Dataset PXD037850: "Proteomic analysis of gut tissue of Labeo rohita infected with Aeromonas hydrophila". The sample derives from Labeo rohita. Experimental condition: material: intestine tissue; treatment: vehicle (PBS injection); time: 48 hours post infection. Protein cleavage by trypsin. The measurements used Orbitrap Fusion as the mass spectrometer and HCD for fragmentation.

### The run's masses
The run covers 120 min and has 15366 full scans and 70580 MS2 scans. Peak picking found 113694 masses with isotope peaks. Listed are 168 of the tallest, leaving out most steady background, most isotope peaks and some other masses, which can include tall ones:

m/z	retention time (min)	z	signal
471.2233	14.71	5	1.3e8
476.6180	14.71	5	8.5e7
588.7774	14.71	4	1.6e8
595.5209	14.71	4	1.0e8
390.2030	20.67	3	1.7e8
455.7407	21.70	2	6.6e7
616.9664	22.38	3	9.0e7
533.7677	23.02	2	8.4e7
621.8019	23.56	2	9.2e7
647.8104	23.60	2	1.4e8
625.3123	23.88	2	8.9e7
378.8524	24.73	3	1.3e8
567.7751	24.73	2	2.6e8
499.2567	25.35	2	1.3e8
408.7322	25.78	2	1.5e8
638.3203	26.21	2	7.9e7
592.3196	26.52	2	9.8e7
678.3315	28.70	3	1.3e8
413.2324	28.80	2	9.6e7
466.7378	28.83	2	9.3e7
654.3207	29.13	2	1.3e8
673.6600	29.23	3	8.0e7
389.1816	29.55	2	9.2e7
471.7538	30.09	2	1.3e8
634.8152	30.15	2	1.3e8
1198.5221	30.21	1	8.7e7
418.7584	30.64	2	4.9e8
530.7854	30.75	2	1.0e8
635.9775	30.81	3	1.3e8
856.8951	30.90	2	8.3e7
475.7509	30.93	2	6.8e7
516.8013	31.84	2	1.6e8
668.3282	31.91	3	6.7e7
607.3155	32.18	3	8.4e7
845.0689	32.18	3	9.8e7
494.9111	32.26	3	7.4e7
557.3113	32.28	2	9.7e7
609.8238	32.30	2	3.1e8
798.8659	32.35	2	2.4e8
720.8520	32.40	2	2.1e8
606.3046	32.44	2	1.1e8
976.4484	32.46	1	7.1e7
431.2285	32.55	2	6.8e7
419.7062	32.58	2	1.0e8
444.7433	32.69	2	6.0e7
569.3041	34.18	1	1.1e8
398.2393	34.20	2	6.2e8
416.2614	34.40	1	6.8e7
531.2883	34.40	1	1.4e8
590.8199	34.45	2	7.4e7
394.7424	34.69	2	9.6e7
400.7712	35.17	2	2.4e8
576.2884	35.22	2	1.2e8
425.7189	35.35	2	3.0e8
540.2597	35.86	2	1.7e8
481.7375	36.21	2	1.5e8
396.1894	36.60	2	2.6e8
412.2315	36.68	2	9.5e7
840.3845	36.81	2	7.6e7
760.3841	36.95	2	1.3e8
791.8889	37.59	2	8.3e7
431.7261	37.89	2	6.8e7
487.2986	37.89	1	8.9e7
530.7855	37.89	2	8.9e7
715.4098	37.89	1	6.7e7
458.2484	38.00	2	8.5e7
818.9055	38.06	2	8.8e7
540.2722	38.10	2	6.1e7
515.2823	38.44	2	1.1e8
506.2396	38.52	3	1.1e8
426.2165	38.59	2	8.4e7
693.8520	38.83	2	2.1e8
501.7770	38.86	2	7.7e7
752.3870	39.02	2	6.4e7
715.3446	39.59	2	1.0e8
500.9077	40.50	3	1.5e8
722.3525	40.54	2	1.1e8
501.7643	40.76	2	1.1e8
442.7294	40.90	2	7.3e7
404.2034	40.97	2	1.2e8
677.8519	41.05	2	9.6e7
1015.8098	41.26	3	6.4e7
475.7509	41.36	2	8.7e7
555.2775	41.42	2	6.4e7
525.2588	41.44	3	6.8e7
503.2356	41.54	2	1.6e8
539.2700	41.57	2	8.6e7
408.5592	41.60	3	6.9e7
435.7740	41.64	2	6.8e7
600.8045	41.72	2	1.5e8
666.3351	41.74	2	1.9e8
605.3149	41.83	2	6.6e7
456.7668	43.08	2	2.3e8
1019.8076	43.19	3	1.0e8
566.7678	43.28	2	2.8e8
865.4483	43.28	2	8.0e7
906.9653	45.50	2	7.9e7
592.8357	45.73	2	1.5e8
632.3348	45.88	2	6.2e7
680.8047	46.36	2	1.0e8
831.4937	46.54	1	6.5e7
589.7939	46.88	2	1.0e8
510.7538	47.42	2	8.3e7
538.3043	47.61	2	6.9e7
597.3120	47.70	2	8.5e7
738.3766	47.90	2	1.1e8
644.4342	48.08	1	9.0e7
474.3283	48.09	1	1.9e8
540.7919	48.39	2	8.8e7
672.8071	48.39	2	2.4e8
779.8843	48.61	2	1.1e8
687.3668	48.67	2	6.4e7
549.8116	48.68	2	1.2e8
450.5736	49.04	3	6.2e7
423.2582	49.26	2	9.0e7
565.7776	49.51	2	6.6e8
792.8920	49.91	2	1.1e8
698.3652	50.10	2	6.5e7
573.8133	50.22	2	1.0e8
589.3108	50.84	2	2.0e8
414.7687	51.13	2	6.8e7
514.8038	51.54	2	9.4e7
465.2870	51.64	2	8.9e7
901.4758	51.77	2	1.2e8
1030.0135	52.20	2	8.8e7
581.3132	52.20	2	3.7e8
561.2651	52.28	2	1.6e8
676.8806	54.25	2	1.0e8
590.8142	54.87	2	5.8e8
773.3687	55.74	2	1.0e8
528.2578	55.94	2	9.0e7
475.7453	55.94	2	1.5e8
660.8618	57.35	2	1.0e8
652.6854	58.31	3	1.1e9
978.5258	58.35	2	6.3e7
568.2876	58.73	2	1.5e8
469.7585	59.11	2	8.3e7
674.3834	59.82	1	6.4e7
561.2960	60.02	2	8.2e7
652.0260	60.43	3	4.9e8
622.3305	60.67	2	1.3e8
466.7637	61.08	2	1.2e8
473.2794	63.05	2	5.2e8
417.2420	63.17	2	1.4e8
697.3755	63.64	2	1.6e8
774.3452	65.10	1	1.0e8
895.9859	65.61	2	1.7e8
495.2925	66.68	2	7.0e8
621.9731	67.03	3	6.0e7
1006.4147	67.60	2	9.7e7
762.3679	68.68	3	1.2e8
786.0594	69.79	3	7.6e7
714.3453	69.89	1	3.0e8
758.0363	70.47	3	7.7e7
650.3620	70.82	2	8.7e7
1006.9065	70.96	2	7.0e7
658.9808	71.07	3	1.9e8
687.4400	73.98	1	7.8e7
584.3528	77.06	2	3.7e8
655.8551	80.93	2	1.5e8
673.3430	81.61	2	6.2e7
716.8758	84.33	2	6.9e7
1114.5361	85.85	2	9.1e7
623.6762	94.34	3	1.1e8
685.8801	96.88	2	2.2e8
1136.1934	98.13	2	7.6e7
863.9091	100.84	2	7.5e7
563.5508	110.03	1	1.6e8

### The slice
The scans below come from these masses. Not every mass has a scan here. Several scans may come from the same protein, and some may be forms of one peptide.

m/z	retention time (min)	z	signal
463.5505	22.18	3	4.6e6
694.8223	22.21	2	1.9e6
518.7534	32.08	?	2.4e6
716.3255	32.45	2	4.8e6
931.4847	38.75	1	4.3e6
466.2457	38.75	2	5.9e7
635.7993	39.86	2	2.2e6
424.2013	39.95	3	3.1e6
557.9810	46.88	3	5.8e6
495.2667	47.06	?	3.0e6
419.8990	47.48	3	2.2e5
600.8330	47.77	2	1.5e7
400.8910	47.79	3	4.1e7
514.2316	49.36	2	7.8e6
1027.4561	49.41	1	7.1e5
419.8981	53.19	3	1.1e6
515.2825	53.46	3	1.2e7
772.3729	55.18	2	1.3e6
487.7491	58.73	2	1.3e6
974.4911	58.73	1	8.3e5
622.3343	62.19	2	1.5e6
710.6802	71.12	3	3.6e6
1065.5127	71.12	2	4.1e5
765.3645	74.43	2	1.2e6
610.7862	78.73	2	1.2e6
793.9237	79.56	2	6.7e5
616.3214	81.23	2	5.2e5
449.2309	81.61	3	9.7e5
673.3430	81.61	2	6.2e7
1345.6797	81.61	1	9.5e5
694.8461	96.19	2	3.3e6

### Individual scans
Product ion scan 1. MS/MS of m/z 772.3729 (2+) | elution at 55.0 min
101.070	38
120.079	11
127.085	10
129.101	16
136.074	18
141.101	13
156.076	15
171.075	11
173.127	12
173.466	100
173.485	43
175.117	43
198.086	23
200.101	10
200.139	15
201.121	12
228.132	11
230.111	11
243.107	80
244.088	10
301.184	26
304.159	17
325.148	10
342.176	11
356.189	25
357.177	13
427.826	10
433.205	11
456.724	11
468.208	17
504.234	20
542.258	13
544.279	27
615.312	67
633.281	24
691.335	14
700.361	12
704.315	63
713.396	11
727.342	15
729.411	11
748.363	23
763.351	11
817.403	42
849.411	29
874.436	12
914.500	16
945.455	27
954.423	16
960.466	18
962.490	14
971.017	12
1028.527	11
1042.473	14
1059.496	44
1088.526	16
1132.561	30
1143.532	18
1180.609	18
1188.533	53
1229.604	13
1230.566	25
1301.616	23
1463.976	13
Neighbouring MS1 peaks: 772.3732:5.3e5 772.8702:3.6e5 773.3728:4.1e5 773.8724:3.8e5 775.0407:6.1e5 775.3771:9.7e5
Sequences that fit:
* [Carbamidomethyl]-ANLENQIAEAEER [70%]
Source protein: Keratin, type II cytoskeletal 8 (H4Q32_015947, A0ABQ8LGT7) (or a close relative), if the peptide is right
Matched peaks:
175.117  y1
304.159  y2
433.205  y3
504.234  y4
633.281  y5
704.315  y6
817.403  y7
945.455  y8
1059.496  y9
1188.533  y10
1301.616  y11
243.107  b2
356.189  b3
727.342  b6
1042.473  y9-NH3
468.208  b4-NH3
101.070  a1
763.351  p-H2O++
357.177  internal NLE

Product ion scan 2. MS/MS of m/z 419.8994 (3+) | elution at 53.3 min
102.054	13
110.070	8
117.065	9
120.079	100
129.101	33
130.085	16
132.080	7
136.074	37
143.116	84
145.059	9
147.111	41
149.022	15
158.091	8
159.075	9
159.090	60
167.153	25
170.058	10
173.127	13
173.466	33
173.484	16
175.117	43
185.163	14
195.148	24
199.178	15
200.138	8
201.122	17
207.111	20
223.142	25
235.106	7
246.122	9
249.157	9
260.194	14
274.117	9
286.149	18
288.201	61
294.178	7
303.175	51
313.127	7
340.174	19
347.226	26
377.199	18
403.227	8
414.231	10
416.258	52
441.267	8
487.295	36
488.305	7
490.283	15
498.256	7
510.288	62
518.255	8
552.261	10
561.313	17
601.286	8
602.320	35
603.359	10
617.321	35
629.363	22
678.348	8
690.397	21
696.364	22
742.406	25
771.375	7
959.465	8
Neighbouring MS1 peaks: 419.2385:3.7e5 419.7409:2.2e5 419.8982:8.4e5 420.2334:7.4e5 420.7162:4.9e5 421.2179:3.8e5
Sequences that fit:
* [Carbamidomethyl]-IKDLEDALQR [70%]
Source protein: Keratin, type II cytoskeletal 8 (H4Q32_015947, A0ABQ8LGT7) (or a close relative), if the peptide is right
Matched peaks:
175.117  y1
303.175  y2
416.258  y3
487.295  y4
602.320  y5
959.465  y8
414.231  b3
771.375  b6
158.091  y1-NH3
286.149  y2-NH3
510.288  b4-NH3
143.116  a1
102.054  E immonium

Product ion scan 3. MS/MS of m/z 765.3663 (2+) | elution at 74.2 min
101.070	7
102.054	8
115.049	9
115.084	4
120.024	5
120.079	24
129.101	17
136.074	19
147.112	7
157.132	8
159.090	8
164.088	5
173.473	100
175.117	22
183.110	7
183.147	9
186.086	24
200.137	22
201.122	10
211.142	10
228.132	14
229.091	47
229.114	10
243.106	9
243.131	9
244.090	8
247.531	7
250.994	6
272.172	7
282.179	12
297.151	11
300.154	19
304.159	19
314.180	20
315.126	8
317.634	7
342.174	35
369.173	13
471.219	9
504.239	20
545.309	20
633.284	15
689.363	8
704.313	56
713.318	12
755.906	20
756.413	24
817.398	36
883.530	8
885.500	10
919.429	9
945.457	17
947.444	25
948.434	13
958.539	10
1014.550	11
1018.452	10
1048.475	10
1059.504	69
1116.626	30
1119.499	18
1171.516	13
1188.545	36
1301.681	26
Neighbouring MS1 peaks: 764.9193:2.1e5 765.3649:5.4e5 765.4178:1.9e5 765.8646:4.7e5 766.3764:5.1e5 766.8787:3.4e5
Sequences that fit:
* [Carbamyl]-ANLENQIAEAEER [90%]
Source protein: Keratin, type II cytoskeletal 8 (H4Q32_015947, A0ABQ8LGT7) (or a close relative)
Matched peaks:
175.117  y1
304.159  y2
504.239  y4
633.284  y5
704.313  y6
817.398  y7
945.457  y8
1059.504  y9
1188.545  y10
115.049  b1
229.091  b2
342.174  b3
471.219  b4
713.318  b6
1171.516  y10-NH3
314.180  a3
101.070  Q immonium
102.054  E immonium

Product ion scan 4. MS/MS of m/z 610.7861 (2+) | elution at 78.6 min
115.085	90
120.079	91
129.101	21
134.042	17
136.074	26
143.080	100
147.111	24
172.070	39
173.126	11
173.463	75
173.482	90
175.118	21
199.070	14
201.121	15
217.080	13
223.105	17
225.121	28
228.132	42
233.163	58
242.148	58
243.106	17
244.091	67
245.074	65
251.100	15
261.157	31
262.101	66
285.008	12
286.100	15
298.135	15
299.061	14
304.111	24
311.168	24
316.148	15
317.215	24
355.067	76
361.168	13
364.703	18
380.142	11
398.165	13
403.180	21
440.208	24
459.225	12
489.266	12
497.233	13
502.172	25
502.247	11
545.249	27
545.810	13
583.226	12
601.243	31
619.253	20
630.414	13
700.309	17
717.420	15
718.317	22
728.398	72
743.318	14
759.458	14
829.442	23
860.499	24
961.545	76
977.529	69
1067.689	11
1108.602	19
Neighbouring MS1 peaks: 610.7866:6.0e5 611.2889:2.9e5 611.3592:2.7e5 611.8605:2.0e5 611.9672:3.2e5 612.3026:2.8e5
Sequences that fit:
* [Carbamyl]-VVSESSEVVQD [90%]
Source protein: Keratin, type II cytoskeletal 8 (H4Q32_015947, A0ABQ8LGT7) (or a close relative)
Matched peaks:
134.042  y1
262.101  y2
361.168  y3
143.080  b1
242.148  b2
545.249  b5
244.091  y2-H2O
245.074  y2-NH3
311.168  b3-H2O
440.208  b4-H2O
743.318  b7-H2O
115.085  a1
286.100  internal SES-H2O
298.135  internal VSE-H2O
304.111  internal SES
316.148  internal VSE
403.180  internal VSES

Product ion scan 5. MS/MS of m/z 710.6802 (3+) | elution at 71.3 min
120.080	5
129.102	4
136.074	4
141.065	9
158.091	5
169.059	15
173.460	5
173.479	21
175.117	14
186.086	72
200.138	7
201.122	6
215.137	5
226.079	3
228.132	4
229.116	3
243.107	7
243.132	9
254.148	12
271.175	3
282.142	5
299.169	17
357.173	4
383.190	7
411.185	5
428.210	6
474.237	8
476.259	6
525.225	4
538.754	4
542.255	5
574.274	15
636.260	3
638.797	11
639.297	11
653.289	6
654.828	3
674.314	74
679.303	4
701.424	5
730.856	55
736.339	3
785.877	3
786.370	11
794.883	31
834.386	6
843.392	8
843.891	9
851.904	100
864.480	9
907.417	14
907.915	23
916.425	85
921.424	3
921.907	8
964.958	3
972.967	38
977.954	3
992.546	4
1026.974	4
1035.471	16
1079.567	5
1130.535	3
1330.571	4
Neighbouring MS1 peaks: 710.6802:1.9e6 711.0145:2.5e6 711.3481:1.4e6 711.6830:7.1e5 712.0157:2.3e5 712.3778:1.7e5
Sequences that fit:
* ANLENQIAEAEERGEMAVR [99%]
Source protein: Keratin, type II cytoskeletal 8 (H4Q32_015947, A0ABQ8LGT7) (or a close relative)
Matched peaks:
175.117  y1
476.259  y4
474.237  y8++
538.754  y9++
574.274  y10++
638.797  y11++
674.314  y12++
730.856  y13++
794.883  y14++
851.904  y15++
916.425  y16++
972.967  y17++
186.086  b2
299.169  b3
428.210  b4
542.255  b5
785.877  y14-H2O++
786.370  y14-NH3++
843.392  y15-NH3++
907.417  y16-H2O++
907.915  y16-NH3++
169.059  b2-NH3
282.142  b3-NH3
411.185  b4-NH3
525.225  b5-NH3
653.289  b6-NH3
158.091  a2
271.175  a3
200.138  internal NL-CO
215.137  internal LE-CO
228.132  internal NL
243.107  internal NQ
243.132  internal LE
357.173  internal NLE
639.297  y11++ isotope
843.891  y15-NH3++ isotope

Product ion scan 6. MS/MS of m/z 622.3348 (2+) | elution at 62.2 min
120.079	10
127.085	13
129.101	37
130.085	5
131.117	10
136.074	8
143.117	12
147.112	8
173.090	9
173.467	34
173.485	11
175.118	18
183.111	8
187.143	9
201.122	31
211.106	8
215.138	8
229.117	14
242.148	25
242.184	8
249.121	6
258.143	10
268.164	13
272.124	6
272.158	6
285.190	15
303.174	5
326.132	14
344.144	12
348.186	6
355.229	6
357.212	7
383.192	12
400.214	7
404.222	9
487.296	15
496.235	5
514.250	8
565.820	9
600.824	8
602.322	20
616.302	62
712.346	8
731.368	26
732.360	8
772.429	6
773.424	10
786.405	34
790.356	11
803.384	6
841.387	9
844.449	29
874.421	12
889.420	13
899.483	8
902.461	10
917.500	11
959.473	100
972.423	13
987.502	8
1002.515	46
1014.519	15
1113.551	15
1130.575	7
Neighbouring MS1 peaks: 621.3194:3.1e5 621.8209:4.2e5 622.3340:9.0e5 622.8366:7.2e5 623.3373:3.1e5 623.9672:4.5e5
Sequences that fit:
* IK[Carbamyl]DLEDALQR [45%]
* [Carbamyl]-IKDLEDALQR [45%]
The doubt is over which residue is modified.
Source protein: Keratin, type II cytoskeletal 8 (H4Q32_015947, A0ABQ8LGT7) (or a close relative)
Matched peaks, assuming the first:
175.118  y1
303.174  y2
487.296  y4
602.322  y5
731.368  y6
844.449  y7
959.473  y8
1130.575  y9
285.190  b2
400.214  b3
1113.551  y9-NH3
268.164  b2-NH3
383.192  b3-NH3

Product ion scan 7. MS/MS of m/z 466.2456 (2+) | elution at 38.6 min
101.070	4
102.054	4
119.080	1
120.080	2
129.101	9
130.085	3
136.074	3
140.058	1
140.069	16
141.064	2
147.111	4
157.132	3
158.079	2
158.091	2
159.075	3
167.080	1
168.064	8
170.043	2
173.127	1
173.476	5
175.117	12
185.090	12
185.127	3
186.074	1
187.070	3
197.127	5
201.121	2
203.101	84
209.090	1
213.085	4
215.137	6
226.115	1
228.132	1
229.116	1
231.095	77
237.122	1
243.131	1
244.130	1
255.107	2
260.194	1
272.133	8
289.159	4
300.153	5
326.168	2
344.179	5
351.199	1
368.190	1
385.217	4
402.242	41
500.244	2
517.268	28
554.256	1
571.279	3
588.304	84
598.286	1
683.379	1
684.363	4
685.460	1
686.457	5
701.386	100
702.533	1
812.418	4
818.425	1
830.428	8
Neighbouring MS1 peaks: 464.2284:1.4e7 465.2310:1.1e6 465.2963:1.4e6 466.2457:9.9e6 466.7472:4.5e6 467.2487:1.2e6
Sequences that fit:
* TEIADLNR [99%]
Source protein: Keratin, type II cytoskeletal 8 (H4Q32_015947, A0ABQ8LGT7) (or a close relative)
Matched peaks:
175.117  y1
289.159  y2
402.242  y3
517.268  y4
588.304  y5
701.386  y6
351.199  y6++
830.428  y7
231.095  b2
344.179  b3
158.091  y1-NH3
272.133  y2-NH3
385.217  y3-NH3
500.244  y4-NH3
571.279  y5-NH3
683.379  y6-H2O
684.363  y6-NH3
812.418  y7-H2O
213.085  b2-H2O
326.168  b3-H2O
203.101  a2
157.132  internal IA-CO
159.075  internal AD-CO
185.127  internal IA
187.070  internal AD
201.121  internal DL-CO
215.137  internal EI-CO
228.132  internal LN
229.116  internal DL
243.131  internal EI
300.153  internal IAD
102.054  E immonium

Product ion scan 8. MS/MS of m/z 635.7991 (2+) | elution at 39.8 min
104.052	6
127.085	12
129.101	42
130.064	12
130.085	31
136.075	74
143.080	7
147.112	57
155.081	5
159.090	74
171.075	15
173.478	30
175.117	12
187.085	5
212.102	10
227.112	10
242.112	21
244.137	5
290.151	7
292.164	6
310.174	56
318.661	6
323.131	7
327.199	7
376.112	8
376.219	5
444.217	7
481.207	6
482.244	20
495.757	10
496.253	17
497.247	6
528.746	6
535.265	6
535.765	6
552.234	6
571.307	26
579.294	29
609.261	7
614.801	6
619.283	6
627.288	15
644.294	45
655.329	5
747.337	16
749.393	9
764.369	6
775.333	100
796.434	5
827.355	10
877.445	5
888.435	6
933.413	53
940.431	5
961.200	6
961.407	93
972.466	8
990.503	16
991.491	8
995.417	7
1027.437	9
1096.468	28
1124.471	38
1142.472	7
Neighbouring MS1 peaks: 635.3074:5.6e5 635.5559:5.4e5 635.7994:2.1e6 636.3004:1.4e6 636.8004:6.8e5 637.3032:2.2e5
Sequences that fit:
* SRAEAEMWYK [99%]
Source protein: Keratin, type II cytoskeletal 8 (H4Q32_015947, A0ABQ8LGT7) (or a close relative)
Matched peaks:
147.112  y1
310.174  y2
496.253  y3
627.288  y4
827.355  y6
1027.437  y8
244.137  b2
444.217  b4
644.294  b6
775.333  b7
961.407  b8
481.207  b8++
1124.471  b9
129.101  y1-H2O
130.085  y1-NH3
292.164  y2-H2O
227.112  b2-NH3
497.247  b5-H2O
747.337  a7
933.413  a8
104.052  M immonium
136.075  Y immonium
159.090  W immonium

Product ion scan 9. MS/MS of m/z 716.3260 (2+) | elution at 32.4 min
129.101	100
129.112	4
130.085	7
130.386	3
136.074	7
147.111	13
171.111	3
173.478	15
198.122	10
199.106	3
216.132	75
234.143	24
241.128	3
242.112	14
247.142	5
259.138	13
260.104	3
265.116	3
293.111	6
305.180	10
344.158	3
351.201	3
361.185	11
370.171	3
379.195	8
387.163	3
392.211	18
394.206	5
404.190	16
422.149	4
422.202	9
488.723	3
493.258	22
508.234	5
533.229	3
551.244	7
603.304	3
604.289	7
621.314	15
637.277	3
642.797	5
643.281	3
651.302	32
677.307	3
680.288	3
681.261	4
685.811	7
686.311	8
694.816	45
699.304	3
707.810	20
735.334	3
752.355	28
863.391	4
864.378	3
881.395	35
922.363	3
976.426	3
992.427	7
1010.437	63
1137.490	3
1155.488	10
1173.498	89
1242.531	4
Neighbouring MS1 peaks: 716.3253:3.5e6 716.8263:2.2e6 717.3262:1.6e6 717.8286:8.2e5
Sequences that fit:
* [Carbamyl]-SKYEEMQTSASK [85%]
Source protein: Keratin, type II cytoskeletal 8 (H4Q32_015947, A0ABQ8LGT7) (or a close relative)
Matched peaks:
147.111  y1
234.143  y2
305.180  y3
392.211  y4
493.258  y5
621.314  y6
752.355  y7
881.395  y8
1010.437  y9
1173.498  y10
651.302  y11++
259.138  b2
422.202  b3
551.244  b4
680.288  b5
129.101  y1-H2O
130.085  y1-NH3
216.132  y2-H2O
603.304  y6-H2O
604.289  y6-NH3
735.334  y7-NH3
863.391  y8-H2O
864.378  y8-NH3
992.427  y9-H2O
1155.488  y10-H2O
241.128  b2-H2O
242.112  b2-NH3
404.190  b3-H2O
533.229  b4-H2O
922.363  b7-NH3
394.206  a3
707.810  p-NH3++
260.104  internal MQ
265.116  internal YE-CO
293.111  internal YE
136.074  Y immonium

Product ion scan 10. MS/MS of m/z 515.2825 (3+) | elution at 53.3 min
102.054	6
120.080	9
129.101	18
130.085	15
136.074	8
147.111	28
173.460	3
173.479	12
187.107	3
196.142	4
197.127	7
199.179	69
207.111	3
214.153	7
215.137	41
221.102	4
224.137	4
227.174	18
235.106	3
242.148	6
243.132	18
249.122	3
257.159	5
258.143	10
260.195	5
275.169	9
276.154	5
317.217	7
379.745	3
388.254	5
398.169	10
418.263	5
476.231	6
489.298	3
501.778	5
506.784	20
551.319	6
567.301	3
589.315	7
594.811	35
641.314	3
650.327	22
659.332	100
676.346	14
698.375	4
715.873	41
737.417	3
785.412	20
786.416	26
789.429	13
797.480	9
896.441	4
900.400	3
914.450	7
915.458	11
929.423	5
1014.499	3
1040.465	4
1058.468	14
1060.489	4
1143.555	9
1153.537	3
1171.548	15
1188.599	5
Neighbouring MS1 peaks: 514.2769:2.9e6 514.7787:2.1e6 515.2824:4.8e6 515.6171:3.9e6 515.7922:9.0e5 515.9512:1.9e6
Sequences that fit:
* LLEGEEDRLATGIK [99%]
Source protein: Keratin, type II cytoskeletal 8 (H4Q32_015947, A0ABQ8LGT7) (or a close relative)
Matched peaks:
147.111  y1
260.195  y2
317.217  y3
418.263  y4
489.298  y5
379.745  y7++
501.778  y9++
594.811  y11++
659.332  y12++
715.873  y13++
227.174  b2
129.101  y1-H2O
130.085  y1-NH3
650.327  y12-H2O++
199.179  a2
215.137  internal LE-CO
243.132  internal LE
102.054  E immonium

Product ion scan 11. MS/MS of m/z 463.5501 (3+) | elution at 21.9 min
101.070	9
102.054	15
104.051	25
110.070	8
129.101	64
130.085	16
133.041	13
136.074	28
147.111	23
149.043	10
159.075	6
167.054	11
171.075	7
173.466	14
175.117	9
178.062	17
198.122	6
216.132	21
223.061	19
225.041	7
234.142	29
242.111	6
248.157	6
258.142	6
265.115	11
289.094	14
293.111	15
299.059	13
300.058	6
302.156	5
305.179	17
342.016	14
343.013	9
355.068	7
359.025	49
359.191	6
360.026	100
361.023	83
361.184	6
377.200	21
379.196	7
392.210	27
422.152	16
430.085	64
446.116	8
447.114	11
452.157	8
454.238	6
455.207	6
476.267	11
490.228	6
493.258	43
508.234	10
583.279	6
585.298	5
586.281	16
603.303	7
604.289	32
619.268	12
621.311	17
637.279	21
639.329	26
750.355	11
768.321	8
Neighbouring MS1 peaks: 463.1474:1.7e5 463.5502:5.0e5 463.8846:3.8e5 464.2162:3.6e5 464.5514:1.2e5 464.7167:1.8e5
Relative to scan 9, the neutral mass is about 43.01 Da lighter. Recurring here: that scan's y1, y2, y3, y4, y5 and y6. Shifted by that mass: scan 9's b2 to 216.132, b3 to 379.196, b4 to 508.234, b5 to 637.279.
Sequences that fit:
* SKYEEMQTSASK [99%]
Source protein: Keratin, type II cytoskeletal 8 (H4Q32_015947, A0ABQ8LGT7) (or a close relative)
Matched peaks:
147.111  y1
234.142  y2
305.179  y3
392.210  y4
493.258  y5
621.311  y6
216.132  b2
379.196  b3
508.234  b4
637.279  b5
768.321  b6
129.101  y1-H2O
130.085  y1-NH3
603.303  y6-H2O
604.289  y6-NH3
302.156  y6-H2O++
198.122  b2-H2O
361.184  b3-H2O
490.228  b4-H2O
619.268  b5-H2O
422.152  internal YEE
101.070  Q immonium
102.054  E immonium
104.051  M immonium
136.074  Y immonium
Another precursor seems to contribute: C[Carbamidomethyl]QYVTEK/2 at m/z 464.22, with b2 289.094, y3 377.200, b3 452.157, y4 476.267, y5 639.329

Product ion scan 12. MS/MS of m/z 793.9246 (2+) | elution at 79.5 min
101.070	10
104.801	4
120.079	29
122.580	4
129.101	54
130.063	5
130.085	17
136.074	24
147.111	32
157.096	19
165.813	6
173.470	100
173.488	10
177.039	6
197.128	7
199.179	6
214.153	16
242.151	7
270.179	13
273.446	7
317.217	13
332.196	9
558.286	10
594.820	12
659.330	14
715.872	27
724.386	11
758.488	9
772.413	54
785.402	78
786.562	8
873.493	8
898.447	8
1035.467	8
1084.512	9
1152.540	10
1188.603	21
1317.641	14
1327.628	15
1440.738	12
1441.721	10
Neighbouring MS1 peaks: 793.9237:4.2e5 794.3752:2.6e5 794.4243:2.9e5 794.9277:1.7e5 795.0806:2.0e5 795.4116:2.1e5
Against scan 10, this peptide measures about 43.01 Da heavier. Shared peaks include that scan's y1, y3, y11++, y12++ and y13++. Moved by the same mass: that scan's b2 to 270.179.
Sequences that fit:
* [Carbamyl]-LLEGEEDRLATGIK [85%]
Source protein: Keratin, type II cytoskeletal 8 (H4Q32_015947, A0ABQ8LGT7) (or a close relative)
Matched peaks:
147.111  y1
317.217  y3
758.488  y7
873.493  y8
1188.603  y11
594.820  y11++
1317.641  y12
659.330  y12++
715.872  y13++
157.096  b1
270.179  b2
1327.628  b12
1440.738  b13
130.085  y1-NH3
1152.540  b10-NH3
129.101  a1
785.402  p-NH3++

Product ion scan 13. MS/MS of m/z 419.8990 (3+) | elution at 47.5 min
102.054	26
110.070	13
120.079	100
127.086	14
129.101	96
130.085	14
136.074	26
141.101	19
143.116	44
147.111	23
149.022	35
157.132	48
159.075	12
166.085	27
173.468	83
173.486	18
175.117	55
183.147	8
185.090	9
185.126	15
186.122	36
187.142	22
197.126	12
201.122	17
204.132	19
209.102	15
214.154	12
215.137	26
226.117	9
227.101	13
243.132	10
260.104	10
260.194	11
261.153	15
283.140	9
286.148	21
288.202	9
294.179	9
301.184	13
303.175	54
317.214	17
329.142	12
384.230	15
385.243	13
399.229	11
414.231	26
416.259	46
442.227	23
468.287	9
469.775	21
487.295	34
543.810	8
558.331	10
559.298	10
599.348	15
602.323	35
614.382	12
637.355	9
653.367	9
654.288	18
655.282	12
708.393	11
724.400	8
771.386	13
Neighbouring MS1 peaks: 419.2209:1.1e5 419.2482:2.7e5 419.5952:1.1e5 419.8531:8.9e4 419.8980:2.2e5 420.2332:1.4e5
Sequences that fit:
* [Carbamidomethyl]-IKDLEDALQR [70%]
Source protein: Keratin, type II cytoskeletal 8 (H4Q32_015947, A0ABQ8LGT7) (or a close relative), if the peptide is right
Matched peaks:
175.117  y1
303.175  y2
416.259  y3
487.295  y4
602.323  y5
414.231  b3
771.386  b6
286.148  y2-NH3
399.229  y3-NH3
141.101  b2-H2O++
143.116  a1
102.054  E immonium

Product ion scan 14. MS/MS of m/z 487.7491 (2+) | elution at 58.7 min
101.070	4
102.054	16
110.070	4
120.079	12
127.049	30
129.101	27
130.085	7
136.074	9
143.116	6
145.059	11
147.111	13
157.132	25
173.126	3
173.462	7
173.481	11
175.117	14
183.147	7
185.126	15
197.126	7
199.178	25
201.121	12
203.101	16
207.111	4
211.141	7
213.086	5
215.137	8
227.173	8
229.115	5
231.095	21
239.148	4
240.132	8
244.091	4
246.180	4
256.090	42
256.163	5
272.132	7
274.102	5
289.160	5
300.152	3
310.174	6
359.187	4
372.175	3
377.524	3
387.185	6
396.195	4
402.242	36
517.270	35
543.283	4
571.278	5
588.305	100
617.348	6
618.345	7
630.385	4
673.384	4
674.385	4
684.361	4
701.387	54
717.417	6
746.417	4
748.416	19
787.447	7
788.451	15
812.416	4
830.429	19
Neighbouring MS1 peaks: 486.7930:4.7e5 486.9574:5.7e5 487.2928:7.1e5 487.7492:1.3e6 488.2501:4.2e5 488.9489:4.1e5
Against scan 7, the neutral mass is about 43.01 Da heavier. The peaks in common include scan 7's y1, y2, y3, y4, y5, y6 and y7. Moved by the same mass: that scan's b2 to 274.102, b3 to 387.185.
Sequences that fit:
* [Carbamyl]-TEIADLNR [90%]
Source protein: Keratin, type II cytoskeletal 8 (H4Q32_015947, A0ABQ8LGT7) (or a close relative)
Matched peaks:
175.117  y1
289.160  y2
402.242  y3
517.270  y4
588.305  y5
701.387  y6
830.429  y7
145.059  b1
274.102  b2
387.185  b3
272.132  y2-NH3
571.278  y5-NH3
684.361  y6-NH3
812.416  y7-H2O
256.090  b2-H2O
359.187  a3
157.132  internal IA-CO
185.126  internal IA
201.121  internal DL-CO
229.115  internal DL
300.152  internal IAD
102.054  E immonium

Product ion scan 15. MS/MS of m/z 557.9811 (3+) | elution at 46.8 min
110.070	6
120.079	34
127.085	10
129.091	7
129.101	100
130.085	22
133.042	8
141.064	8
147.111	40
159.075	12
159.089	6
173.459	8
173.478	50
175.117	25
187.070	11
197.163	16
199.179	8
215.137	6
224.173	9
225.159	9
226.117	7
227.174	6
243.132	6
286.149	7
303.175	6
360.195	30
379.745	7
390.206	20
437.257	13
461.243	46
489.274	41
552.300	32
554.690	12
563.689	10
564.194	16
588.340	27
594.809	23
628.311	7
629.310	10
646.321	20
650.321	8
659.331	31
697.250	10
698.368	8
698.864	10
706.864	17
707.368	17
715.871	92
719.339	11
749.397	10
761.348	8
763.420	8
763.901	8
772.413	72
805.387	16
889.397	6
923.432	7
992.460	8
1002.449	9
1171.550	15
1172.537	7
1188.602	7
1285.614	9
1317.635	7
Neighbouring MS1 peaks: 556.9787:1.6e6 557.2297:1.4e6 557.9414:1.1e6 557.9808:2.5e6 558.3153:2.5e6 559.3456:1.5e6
Against scan 10, this peptide measures about 128.10 Da heavier. Shared peaks include that scan's y1, y7++, y11++, y12++ and y13++.
Sequences that fit:
* KLLEGEEDRLATGIK [99%]
Source protein: Keratin, type II cytoskeletal 8 (H4Q32_015947, A0ABQ8LGT7) (or a close relative)
Matched peaks:
147.111  y1
379.745  y7++
437.257  y8++
1188.602  y11
594.809  y11++
659.331  y12++
715.871  y13++
772.413  y14++
706.864  b13++
129.101  y1-H2O
130.085  y1-NH3
650.321  y12-H2O++
763.901  y14-NH3++
224.173  b2-H2O
225.159  b2-NH3
552.300  p-NH3+++
707.368  b13++ isotope

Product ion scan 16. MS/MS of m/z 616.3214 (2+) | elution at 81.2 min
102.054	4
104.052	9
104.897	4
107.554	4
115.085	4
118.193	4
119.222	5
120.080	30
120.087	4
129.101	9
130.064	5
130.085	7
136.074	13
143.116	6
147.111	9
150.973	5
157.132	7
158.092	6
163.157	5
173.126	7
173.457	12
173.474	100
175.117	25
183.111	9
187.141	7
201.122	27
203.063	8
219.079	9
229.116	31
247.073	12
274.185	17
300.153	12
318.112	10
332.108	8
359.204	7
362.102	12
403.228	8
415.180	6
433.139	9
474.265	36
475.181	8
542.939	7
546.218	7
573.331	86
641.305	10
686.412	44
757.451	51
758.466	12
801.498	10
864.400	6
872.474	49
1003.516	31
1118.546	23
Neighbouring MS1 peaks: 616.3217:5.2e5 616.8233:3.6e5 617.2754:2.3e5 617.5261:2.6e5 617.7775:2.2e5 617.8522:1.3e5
Sequences that fit:
* LDMDAIVAEVR [99%]
Source protein: Keratin, type II cytoskeletal 8 (H4Q32_015947, A0ABQ8LGT7) (or a close relative)
Matched peaks:
175.117  y1
274.185  y2
403.228  y3
474.265  y4
573.331  y5
686.412  y6
757.451  y7
872.474  y8
1003.516  y9
1118.546  y10
229.116  b2
475.181  b4
546.218  b5
158.092  y1-NH3
201.122  a2
219.079  internal DM-CO
247.073  internal DM
300.153  internal DAI
318.112  internal MDA
433.139  internal DMDA
102.054  E immonium
104.052  M immonium

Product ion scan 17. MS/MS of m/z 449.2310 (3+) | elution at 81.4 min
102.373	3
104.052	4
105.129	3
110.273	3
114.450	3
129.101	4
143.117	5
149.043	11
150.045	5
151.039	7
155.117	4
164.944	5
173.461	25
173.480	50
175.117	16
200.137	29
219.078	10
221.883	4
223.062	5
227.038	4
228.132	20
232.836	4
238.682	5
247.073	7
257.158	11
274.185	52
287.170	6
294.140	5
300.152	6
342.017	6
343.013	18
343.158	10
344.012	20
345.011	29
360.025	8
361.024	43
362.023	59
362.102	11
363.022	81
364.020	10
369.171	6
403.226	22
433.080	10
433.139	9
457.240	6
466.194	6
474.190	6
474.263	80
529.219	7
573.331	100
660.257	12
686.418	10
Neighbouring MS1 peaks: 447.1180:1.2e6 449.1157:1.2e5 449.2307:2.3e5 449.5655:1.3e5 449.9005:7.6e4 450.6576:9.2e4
Against scan 16, this peptide measures about 114.04 Da heavier. Shared peaks include scan 16's y1, y2, y3, y4, y5 and y6. Shifted by that mass: that scan's b2 to 343.158 (b3 here), b5 to 660.257 (b6 here).
Sequences that fit:
* NLDMDAIVAEVR [99%]
Source protein: Keratin, type II cytoskeletal 8 (H4Q32_015947, A0ABQ8LGT7) (or a close relative)
Matched peaks:
175.117  y1
274.185  y2
403.226  y3
474.263  y4
573.331  y5
287.170  y5++
686.418  y6
228.132  b2
343.158  b3
660.257  b6
257.158  y2-NH3
457.240  y4-NH3
200.137  a2
219.078  internal DM-CO
247.073  internal DM
300.152  internal DAI
104.052  M immonium

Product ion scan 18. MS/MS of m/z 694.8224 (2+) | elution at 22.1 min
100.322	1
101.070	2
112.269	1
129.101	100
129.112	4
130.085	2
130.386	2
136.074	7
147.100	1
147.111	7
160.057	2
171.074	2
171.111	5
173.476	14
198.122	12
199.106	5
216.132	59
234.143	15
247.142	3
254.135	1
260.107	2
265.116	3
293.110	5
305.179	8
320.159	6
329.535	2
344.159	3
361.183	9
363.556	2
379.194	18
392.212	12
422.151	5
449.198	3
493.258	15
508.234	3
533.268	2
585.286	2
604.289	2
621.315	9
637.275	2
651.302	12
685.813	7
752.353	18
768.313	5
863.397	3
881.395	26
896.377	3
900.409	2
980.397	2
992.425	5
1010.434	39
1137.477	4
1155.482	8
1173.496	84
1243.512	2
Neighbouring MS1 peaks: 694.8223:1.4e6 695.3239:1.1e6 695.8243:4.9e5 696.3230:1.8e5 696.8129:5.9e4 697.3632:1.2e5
The same neutral mass as scan 11, at another charge and at about the same time. The peaks in common include that scan's b5, b6, y1, y2, y3, y4, y5 and y6.
Sequences that fit:
* SKYEEMQTSASK [99%]
Source protein: Keratin, type II cytoskeletal 8 (H4Q32_015947, A0ABQ8LGT7) (or a close relative)
Matched peaks:
147.111  y1
234.143  y2
305.179  y3
392.212  y4
493.258  y5
621.315  y6
752.353  y7
881.395  y8
1010.434  y9
1173.496  y10
651.302  y11++
216.132  b2
379.194  b3
508.234  b4
637.275  b5
768.313  b6
896.377  b7
1155.482  b10
129.101  y1-H2O
130.085  y1-NH3
604.289  y6-NH3
992.425  y9-H2O
198.122  b2-H2O
199.106  b2-NH3
361.183  b3-H2O
980.397  b8-NH3
1137.477  b10-H2O
685.813  p-H2O++
265.116  internal YE-CO
293.110  internal YE
422.151  internal YEE
101.070  Q immonium
136.074  Y immonium

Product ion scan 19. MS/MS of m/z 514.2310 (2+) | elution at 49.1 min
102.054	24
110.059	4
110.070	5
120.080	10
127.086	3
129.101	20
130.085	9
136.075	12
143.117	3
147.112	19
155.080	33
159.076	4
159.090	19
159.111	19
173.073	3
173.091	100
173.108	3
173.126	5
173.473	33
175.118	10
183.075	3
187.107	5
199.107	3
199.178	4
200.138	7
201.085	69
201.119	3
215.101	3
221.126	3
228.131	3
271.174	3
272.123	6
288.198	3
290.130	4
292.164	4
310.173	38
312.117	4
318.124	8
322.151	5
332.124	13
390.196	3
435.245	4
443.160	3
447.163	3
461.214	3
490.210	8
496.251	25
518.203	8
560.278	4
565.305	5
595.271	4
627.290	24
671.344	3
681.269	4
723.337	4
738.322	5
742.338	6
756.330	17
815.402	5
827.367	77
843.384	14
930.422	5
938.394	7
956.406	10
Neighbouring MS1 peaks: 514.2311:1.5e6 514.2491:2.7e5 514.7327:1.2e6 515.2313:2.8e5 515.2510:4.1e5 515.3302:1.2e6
Compared with scan 8, this peptide measures about 243.14 Da lighter. Shared peaks include that scan's y1, y2, y3, y4 and y6. Moved by the same mass: scan 8's b4 to 201.085 (b2 here).
Sequences that fit:
* AEAEMWYK [99%]
Source protein: Keratin, type II cytoskeletal 8 (H4Q32_015947, A0ABQ8LGT7) (or a close relative)
Matched peaks:
147.112  y1
310.173  y2
496.251  y3
627.290  y4
756.330  y5
827.367  y6
956.406  y7
201.085  b2
272.123  b3
129.101  y1-H2O
130.085  y1-NH3
292.164  y2-H2O
738.322  y5-H2O
938.394  y7-H2O
183.075  b2-H2O
173.091  a2
290.130  internal MW-CO
318.124  internal MW
332.124  internal AEM
447.163  internal EMW
518.203  internal AEMW
102.054  E immonium
136.075  Y immonium
159.090  W immonium

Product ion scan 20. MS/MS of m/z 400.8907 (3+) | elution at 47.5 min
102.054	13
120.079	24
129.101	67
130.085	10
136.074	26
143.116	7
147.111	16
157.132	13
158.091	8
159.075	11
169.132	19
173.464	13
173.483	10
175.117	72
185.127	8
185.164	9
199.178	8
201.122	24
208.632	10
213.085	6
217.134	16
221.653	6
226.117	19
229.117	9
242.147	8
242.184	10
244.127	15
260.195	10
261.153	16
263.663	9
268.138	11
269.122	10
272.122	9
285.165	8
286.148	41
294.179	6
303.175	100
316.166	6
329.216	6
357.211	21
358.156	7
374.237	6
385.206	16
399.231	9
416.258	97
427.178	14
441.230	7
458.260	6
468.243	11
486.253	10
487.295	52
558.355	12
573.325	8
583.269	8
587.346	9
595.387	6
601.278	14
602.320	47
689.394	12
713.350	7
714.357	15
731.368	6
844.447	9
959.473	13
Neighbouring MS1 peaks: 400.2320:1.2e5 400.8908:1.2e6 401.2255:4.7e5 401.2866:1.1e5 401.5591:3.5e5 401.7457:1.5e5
Sequences that fit:
* IKDLEDALQR [98%]
Source protein: Keratin, type II cytoskeletal 8 (H4Q32_015947, A0ABQ8LGT7) (or a close relative)
Matched peaks:
175.117  y1
303.175  y2
416.258  y3
208.632  y3++
487.295  y4
602.320  y5
731.368  y6
844.447  y7
959.473  y8
242.184  b2
357.211  b3
714.357  b6
158.091  y1-NH3
285.165  y2-H2O
286.148  y2-NH3
399.231  y3-NH3
713.350  y6-H2O
441.230  b8-NH3++
329.216  a3
157.132  internal AL-CO
185.127  internal AL
201.122  internal DL-CO
229.117  internal DL
242.147  internal LQ
244.127  internal KD
358.156  internal DLE
486.253  internal KDLE
102.054  E immonium

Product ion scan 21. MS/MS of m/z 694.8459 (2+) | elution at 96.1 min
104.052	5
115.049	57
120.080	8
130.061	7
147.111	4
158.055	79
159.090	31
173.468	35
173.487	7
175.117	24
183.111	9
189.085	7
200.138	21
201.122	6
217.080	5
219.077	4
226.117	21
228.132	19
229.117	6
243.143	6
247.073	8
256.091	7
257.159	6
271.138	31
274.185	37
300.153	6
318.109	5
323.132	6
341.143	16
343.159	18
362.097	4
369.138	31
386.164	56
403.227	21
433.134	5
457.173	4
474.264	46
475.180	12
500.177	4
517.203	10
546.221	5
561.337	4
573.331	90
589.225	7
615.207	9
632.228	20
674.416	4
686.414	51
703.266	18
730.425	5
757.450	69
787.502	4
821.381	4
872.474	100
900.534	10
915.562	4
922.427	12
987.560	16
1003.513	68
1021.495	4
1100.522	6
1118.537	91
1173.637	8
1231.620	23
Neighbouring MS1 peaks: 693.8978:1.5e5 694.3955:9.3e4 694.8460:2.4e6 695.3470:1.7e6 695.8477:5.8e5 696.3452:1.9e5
Against scan 17, this peptide measures about 43.01 Da heavier. Recurring here: scan 17's y1, y2, y3, y4, y5 and y6. Shifted by that mass: that scan's b2 to 271.138, b3 to 386.164, b6 to 703.266.
Sequences that fit:
* [Carbamyl]-NLDMDAIVAEVR [85%]
Source protein: Keratin, type II cytoskeletal 8 (H4Q32_015947, A0ABQ8LGT7) (or a close relative)
Matched peaks:
175.117  y1
274.185  y2
403.227  y3
474.264  y4
573.331  y5
686.414  y6
757.450  y7
872.474  y8
1003.513  y9
1118.537  y10
1231.620  y11
158.055  b1
271.138  b2
386.164  b3
517.203  b4
632.228  b5
703.266  b6
257.159  y2-NH3
1100.522  y10-H2O
369.138  b3-NH3
500.177  b4-NH3
615.207  b5-NH3
130.061  a1
243.143  a2
201.122  internal LD-CO
219.077  internal DM-CO
229.117  internal LD
247.073  internal DM
300.153  internal DAI
318.109  internal MDA
362.097  internal DMD
433.134  internal DMDA
475.180  internal LDMD
104.052  M immonium

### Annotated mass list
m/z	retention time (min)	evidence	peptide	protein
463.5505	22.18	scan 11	SKYEEMQTSASK	Keratin, type II cytoskeletal 8 (A0ABQ8LGT7) (or a close relative)
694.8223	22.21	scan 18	SKYEEMQTSASK	Keratin, type II cytoskeletal 8 (A0ABQ8LGT7) (or a close relative)
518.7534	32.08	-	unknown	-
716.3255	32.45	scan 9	[Carbamyl]-SKYEEMQTSASK	Keratin, type II cytoskeletal 8 (A0ABQ8LGT7) (or a close relative)
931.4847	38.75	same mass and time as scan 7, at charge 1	TEIADLNR	Keratin, type II cytoskeletal 8 (A0ABQ8LGT7) (or a close relative)
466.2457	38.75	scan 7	TEIADLNR	Keratin, type II cytoskeletal 8 (A0ABQ8LGT7) (or a close relative)
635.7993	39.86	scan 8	SRAEAEMWYK	Keratin, type II cytoskeletal 8 (A0ABQ8LGT7) (or a close relative)
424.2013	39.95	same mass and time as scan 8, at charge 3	SRAEAEMWYK	Keratin, type II cytoskeletal 8 (A0ABQ8LGT7) (or a close relative)
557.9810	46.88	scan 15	KLLEGEEDRLATGIK	Keratin, type II cytoskeletal 8 (A0ABQ8LGT7) (or a close relative)
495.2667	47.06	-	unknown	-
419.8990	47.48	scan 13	[Carbamidomethyl]-IKDLEDALQR (uncertain)	Keratin, type II cytoskeletal 8 (A0ABQ8LGT7) (or a close relative), if the peptide is right
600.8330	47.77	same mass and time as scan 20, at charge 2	IKDLEDALQR	Keratin, type II cytoskeletal 8 (A0ABQ8LGT7) (or a close relative)
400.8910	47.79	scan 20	IKDLEDALQR	Keratin, type II cytoskeletal 8 (A0ABQ8LGT7) (or a close relative)
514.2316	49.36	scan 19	AEAEMWYK	Keratin, type II cytoskeletal 8 (A0ABQ8LGT7) (or a close relative)
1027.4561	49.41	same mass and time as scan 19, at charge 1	AEAEMWYK	Keratin, type II cytoskeletal 8 (A0ABQ8LGT7) (or a close relative)
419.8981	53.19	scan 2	[Carbamidomethyl]-IKDLEDALQR (uncertain)	Keratin, type II cytoskeletal 8 (A0ABQ8LGT7) (or a close relative), if the peptide is right
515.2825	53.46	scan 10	LLEGEEDRLATGIK	Keratin, type II cytoskeletal 8 (A0ABQ8LGT7) (or a close relative)
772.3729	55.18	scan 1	[Carbamidomethyl]-ANLENQIAEAEER (uncertain)	Keratin, type II cytoskeletal 8 (A0ABQ8LGT7) (or a close relative), if the peptide is right
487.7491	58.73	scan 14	[Carbamyl]-TEIADLNR	Keratin, type II cytoskeletal 8 (A0ABQ8LGT7) (or a close relative)
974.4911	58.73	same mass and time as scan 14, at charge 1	[Carbamyl]-TEIADLNR	Keratin, type II cytoskeletal 8 (A0ABQ8LGT7) (or a close relative)
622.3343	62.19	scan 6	IK[Carbamyl]DLEDALQR (site uncertain)	Keratin, type II cytoskeletal 8 (A0ABQ8LGT7) (or a close relative)
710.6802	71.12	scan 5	ANLENQIAEAEERGEMAVR	Keratin, type II cytoskeletal 8 (A0ABQ8LGT7) (or a close relative)
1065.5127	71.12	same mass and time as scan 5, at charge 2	ANLENQIAEAEERGEMAVR	Keratin, type II cytoskeletal 8 (A0ABQ8LGT7) (or a close relative)
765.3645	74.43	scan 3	[Carbamyl]-ANLENQIAEAEER	Keratin, type II cytoskeletal 8 (A0ABQ8LGT7) (or a close relative)
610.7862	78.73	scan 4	[Carbamyl]-VVSESSEVVQD	Keratin, type II cytoskeletal 8 (A0ABQ8LGT7) (or a close relative)
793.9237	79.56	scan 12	[Carbamyl]-LLEGEEDRLATGIK	Keratin, type II cytoskeletal 8 (A0ABQ8LGT7) (or a close relative)
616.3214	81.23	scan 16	LDMDAIVAEVR	Keratin, type II cytoskeletal 8 (A0ABQ8LGT7) (or a close relative)
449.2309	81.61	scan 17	NLDMDAIVAEVR	Keratin, type II cytoskeletal 8 (A0ABQ8LGT7) (or a close relative)
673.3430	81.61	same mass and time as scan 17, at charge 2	NLDMDAIVAEVR	Keratin, type II cytoskeletal 8 (A0ABQ8LGT7) (or a close relative)
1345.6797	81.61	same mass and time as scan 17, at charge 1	NLDMDAIVAEVR	Keratin, type II cytoskeletal 8 (A0ABQ8LGT7) (or a close relative)
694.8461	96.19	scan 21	[Carbamyl]-NLDMDAIVAEVR	Keratin, type II cytoskeletal 8 (A0ABQ8LGT7) (or a close relative)

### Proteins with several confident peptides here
- Scans 3, 4, 5, 6, 7, 8, 9, 10, 11, 12, 14, 15, 16, 17, 18, 19, 20 and 21: 12 peptides of Keratin, type II cytoskeletal 8 (H4Q32_015947, A0ABQ8LGT7). These scans cover residues 332-343, 353-374, 384-391, 408-426, 432-441, 472-486 and 577-587 of its 587 residues. Scans 1, 2 and 13 may belong here too.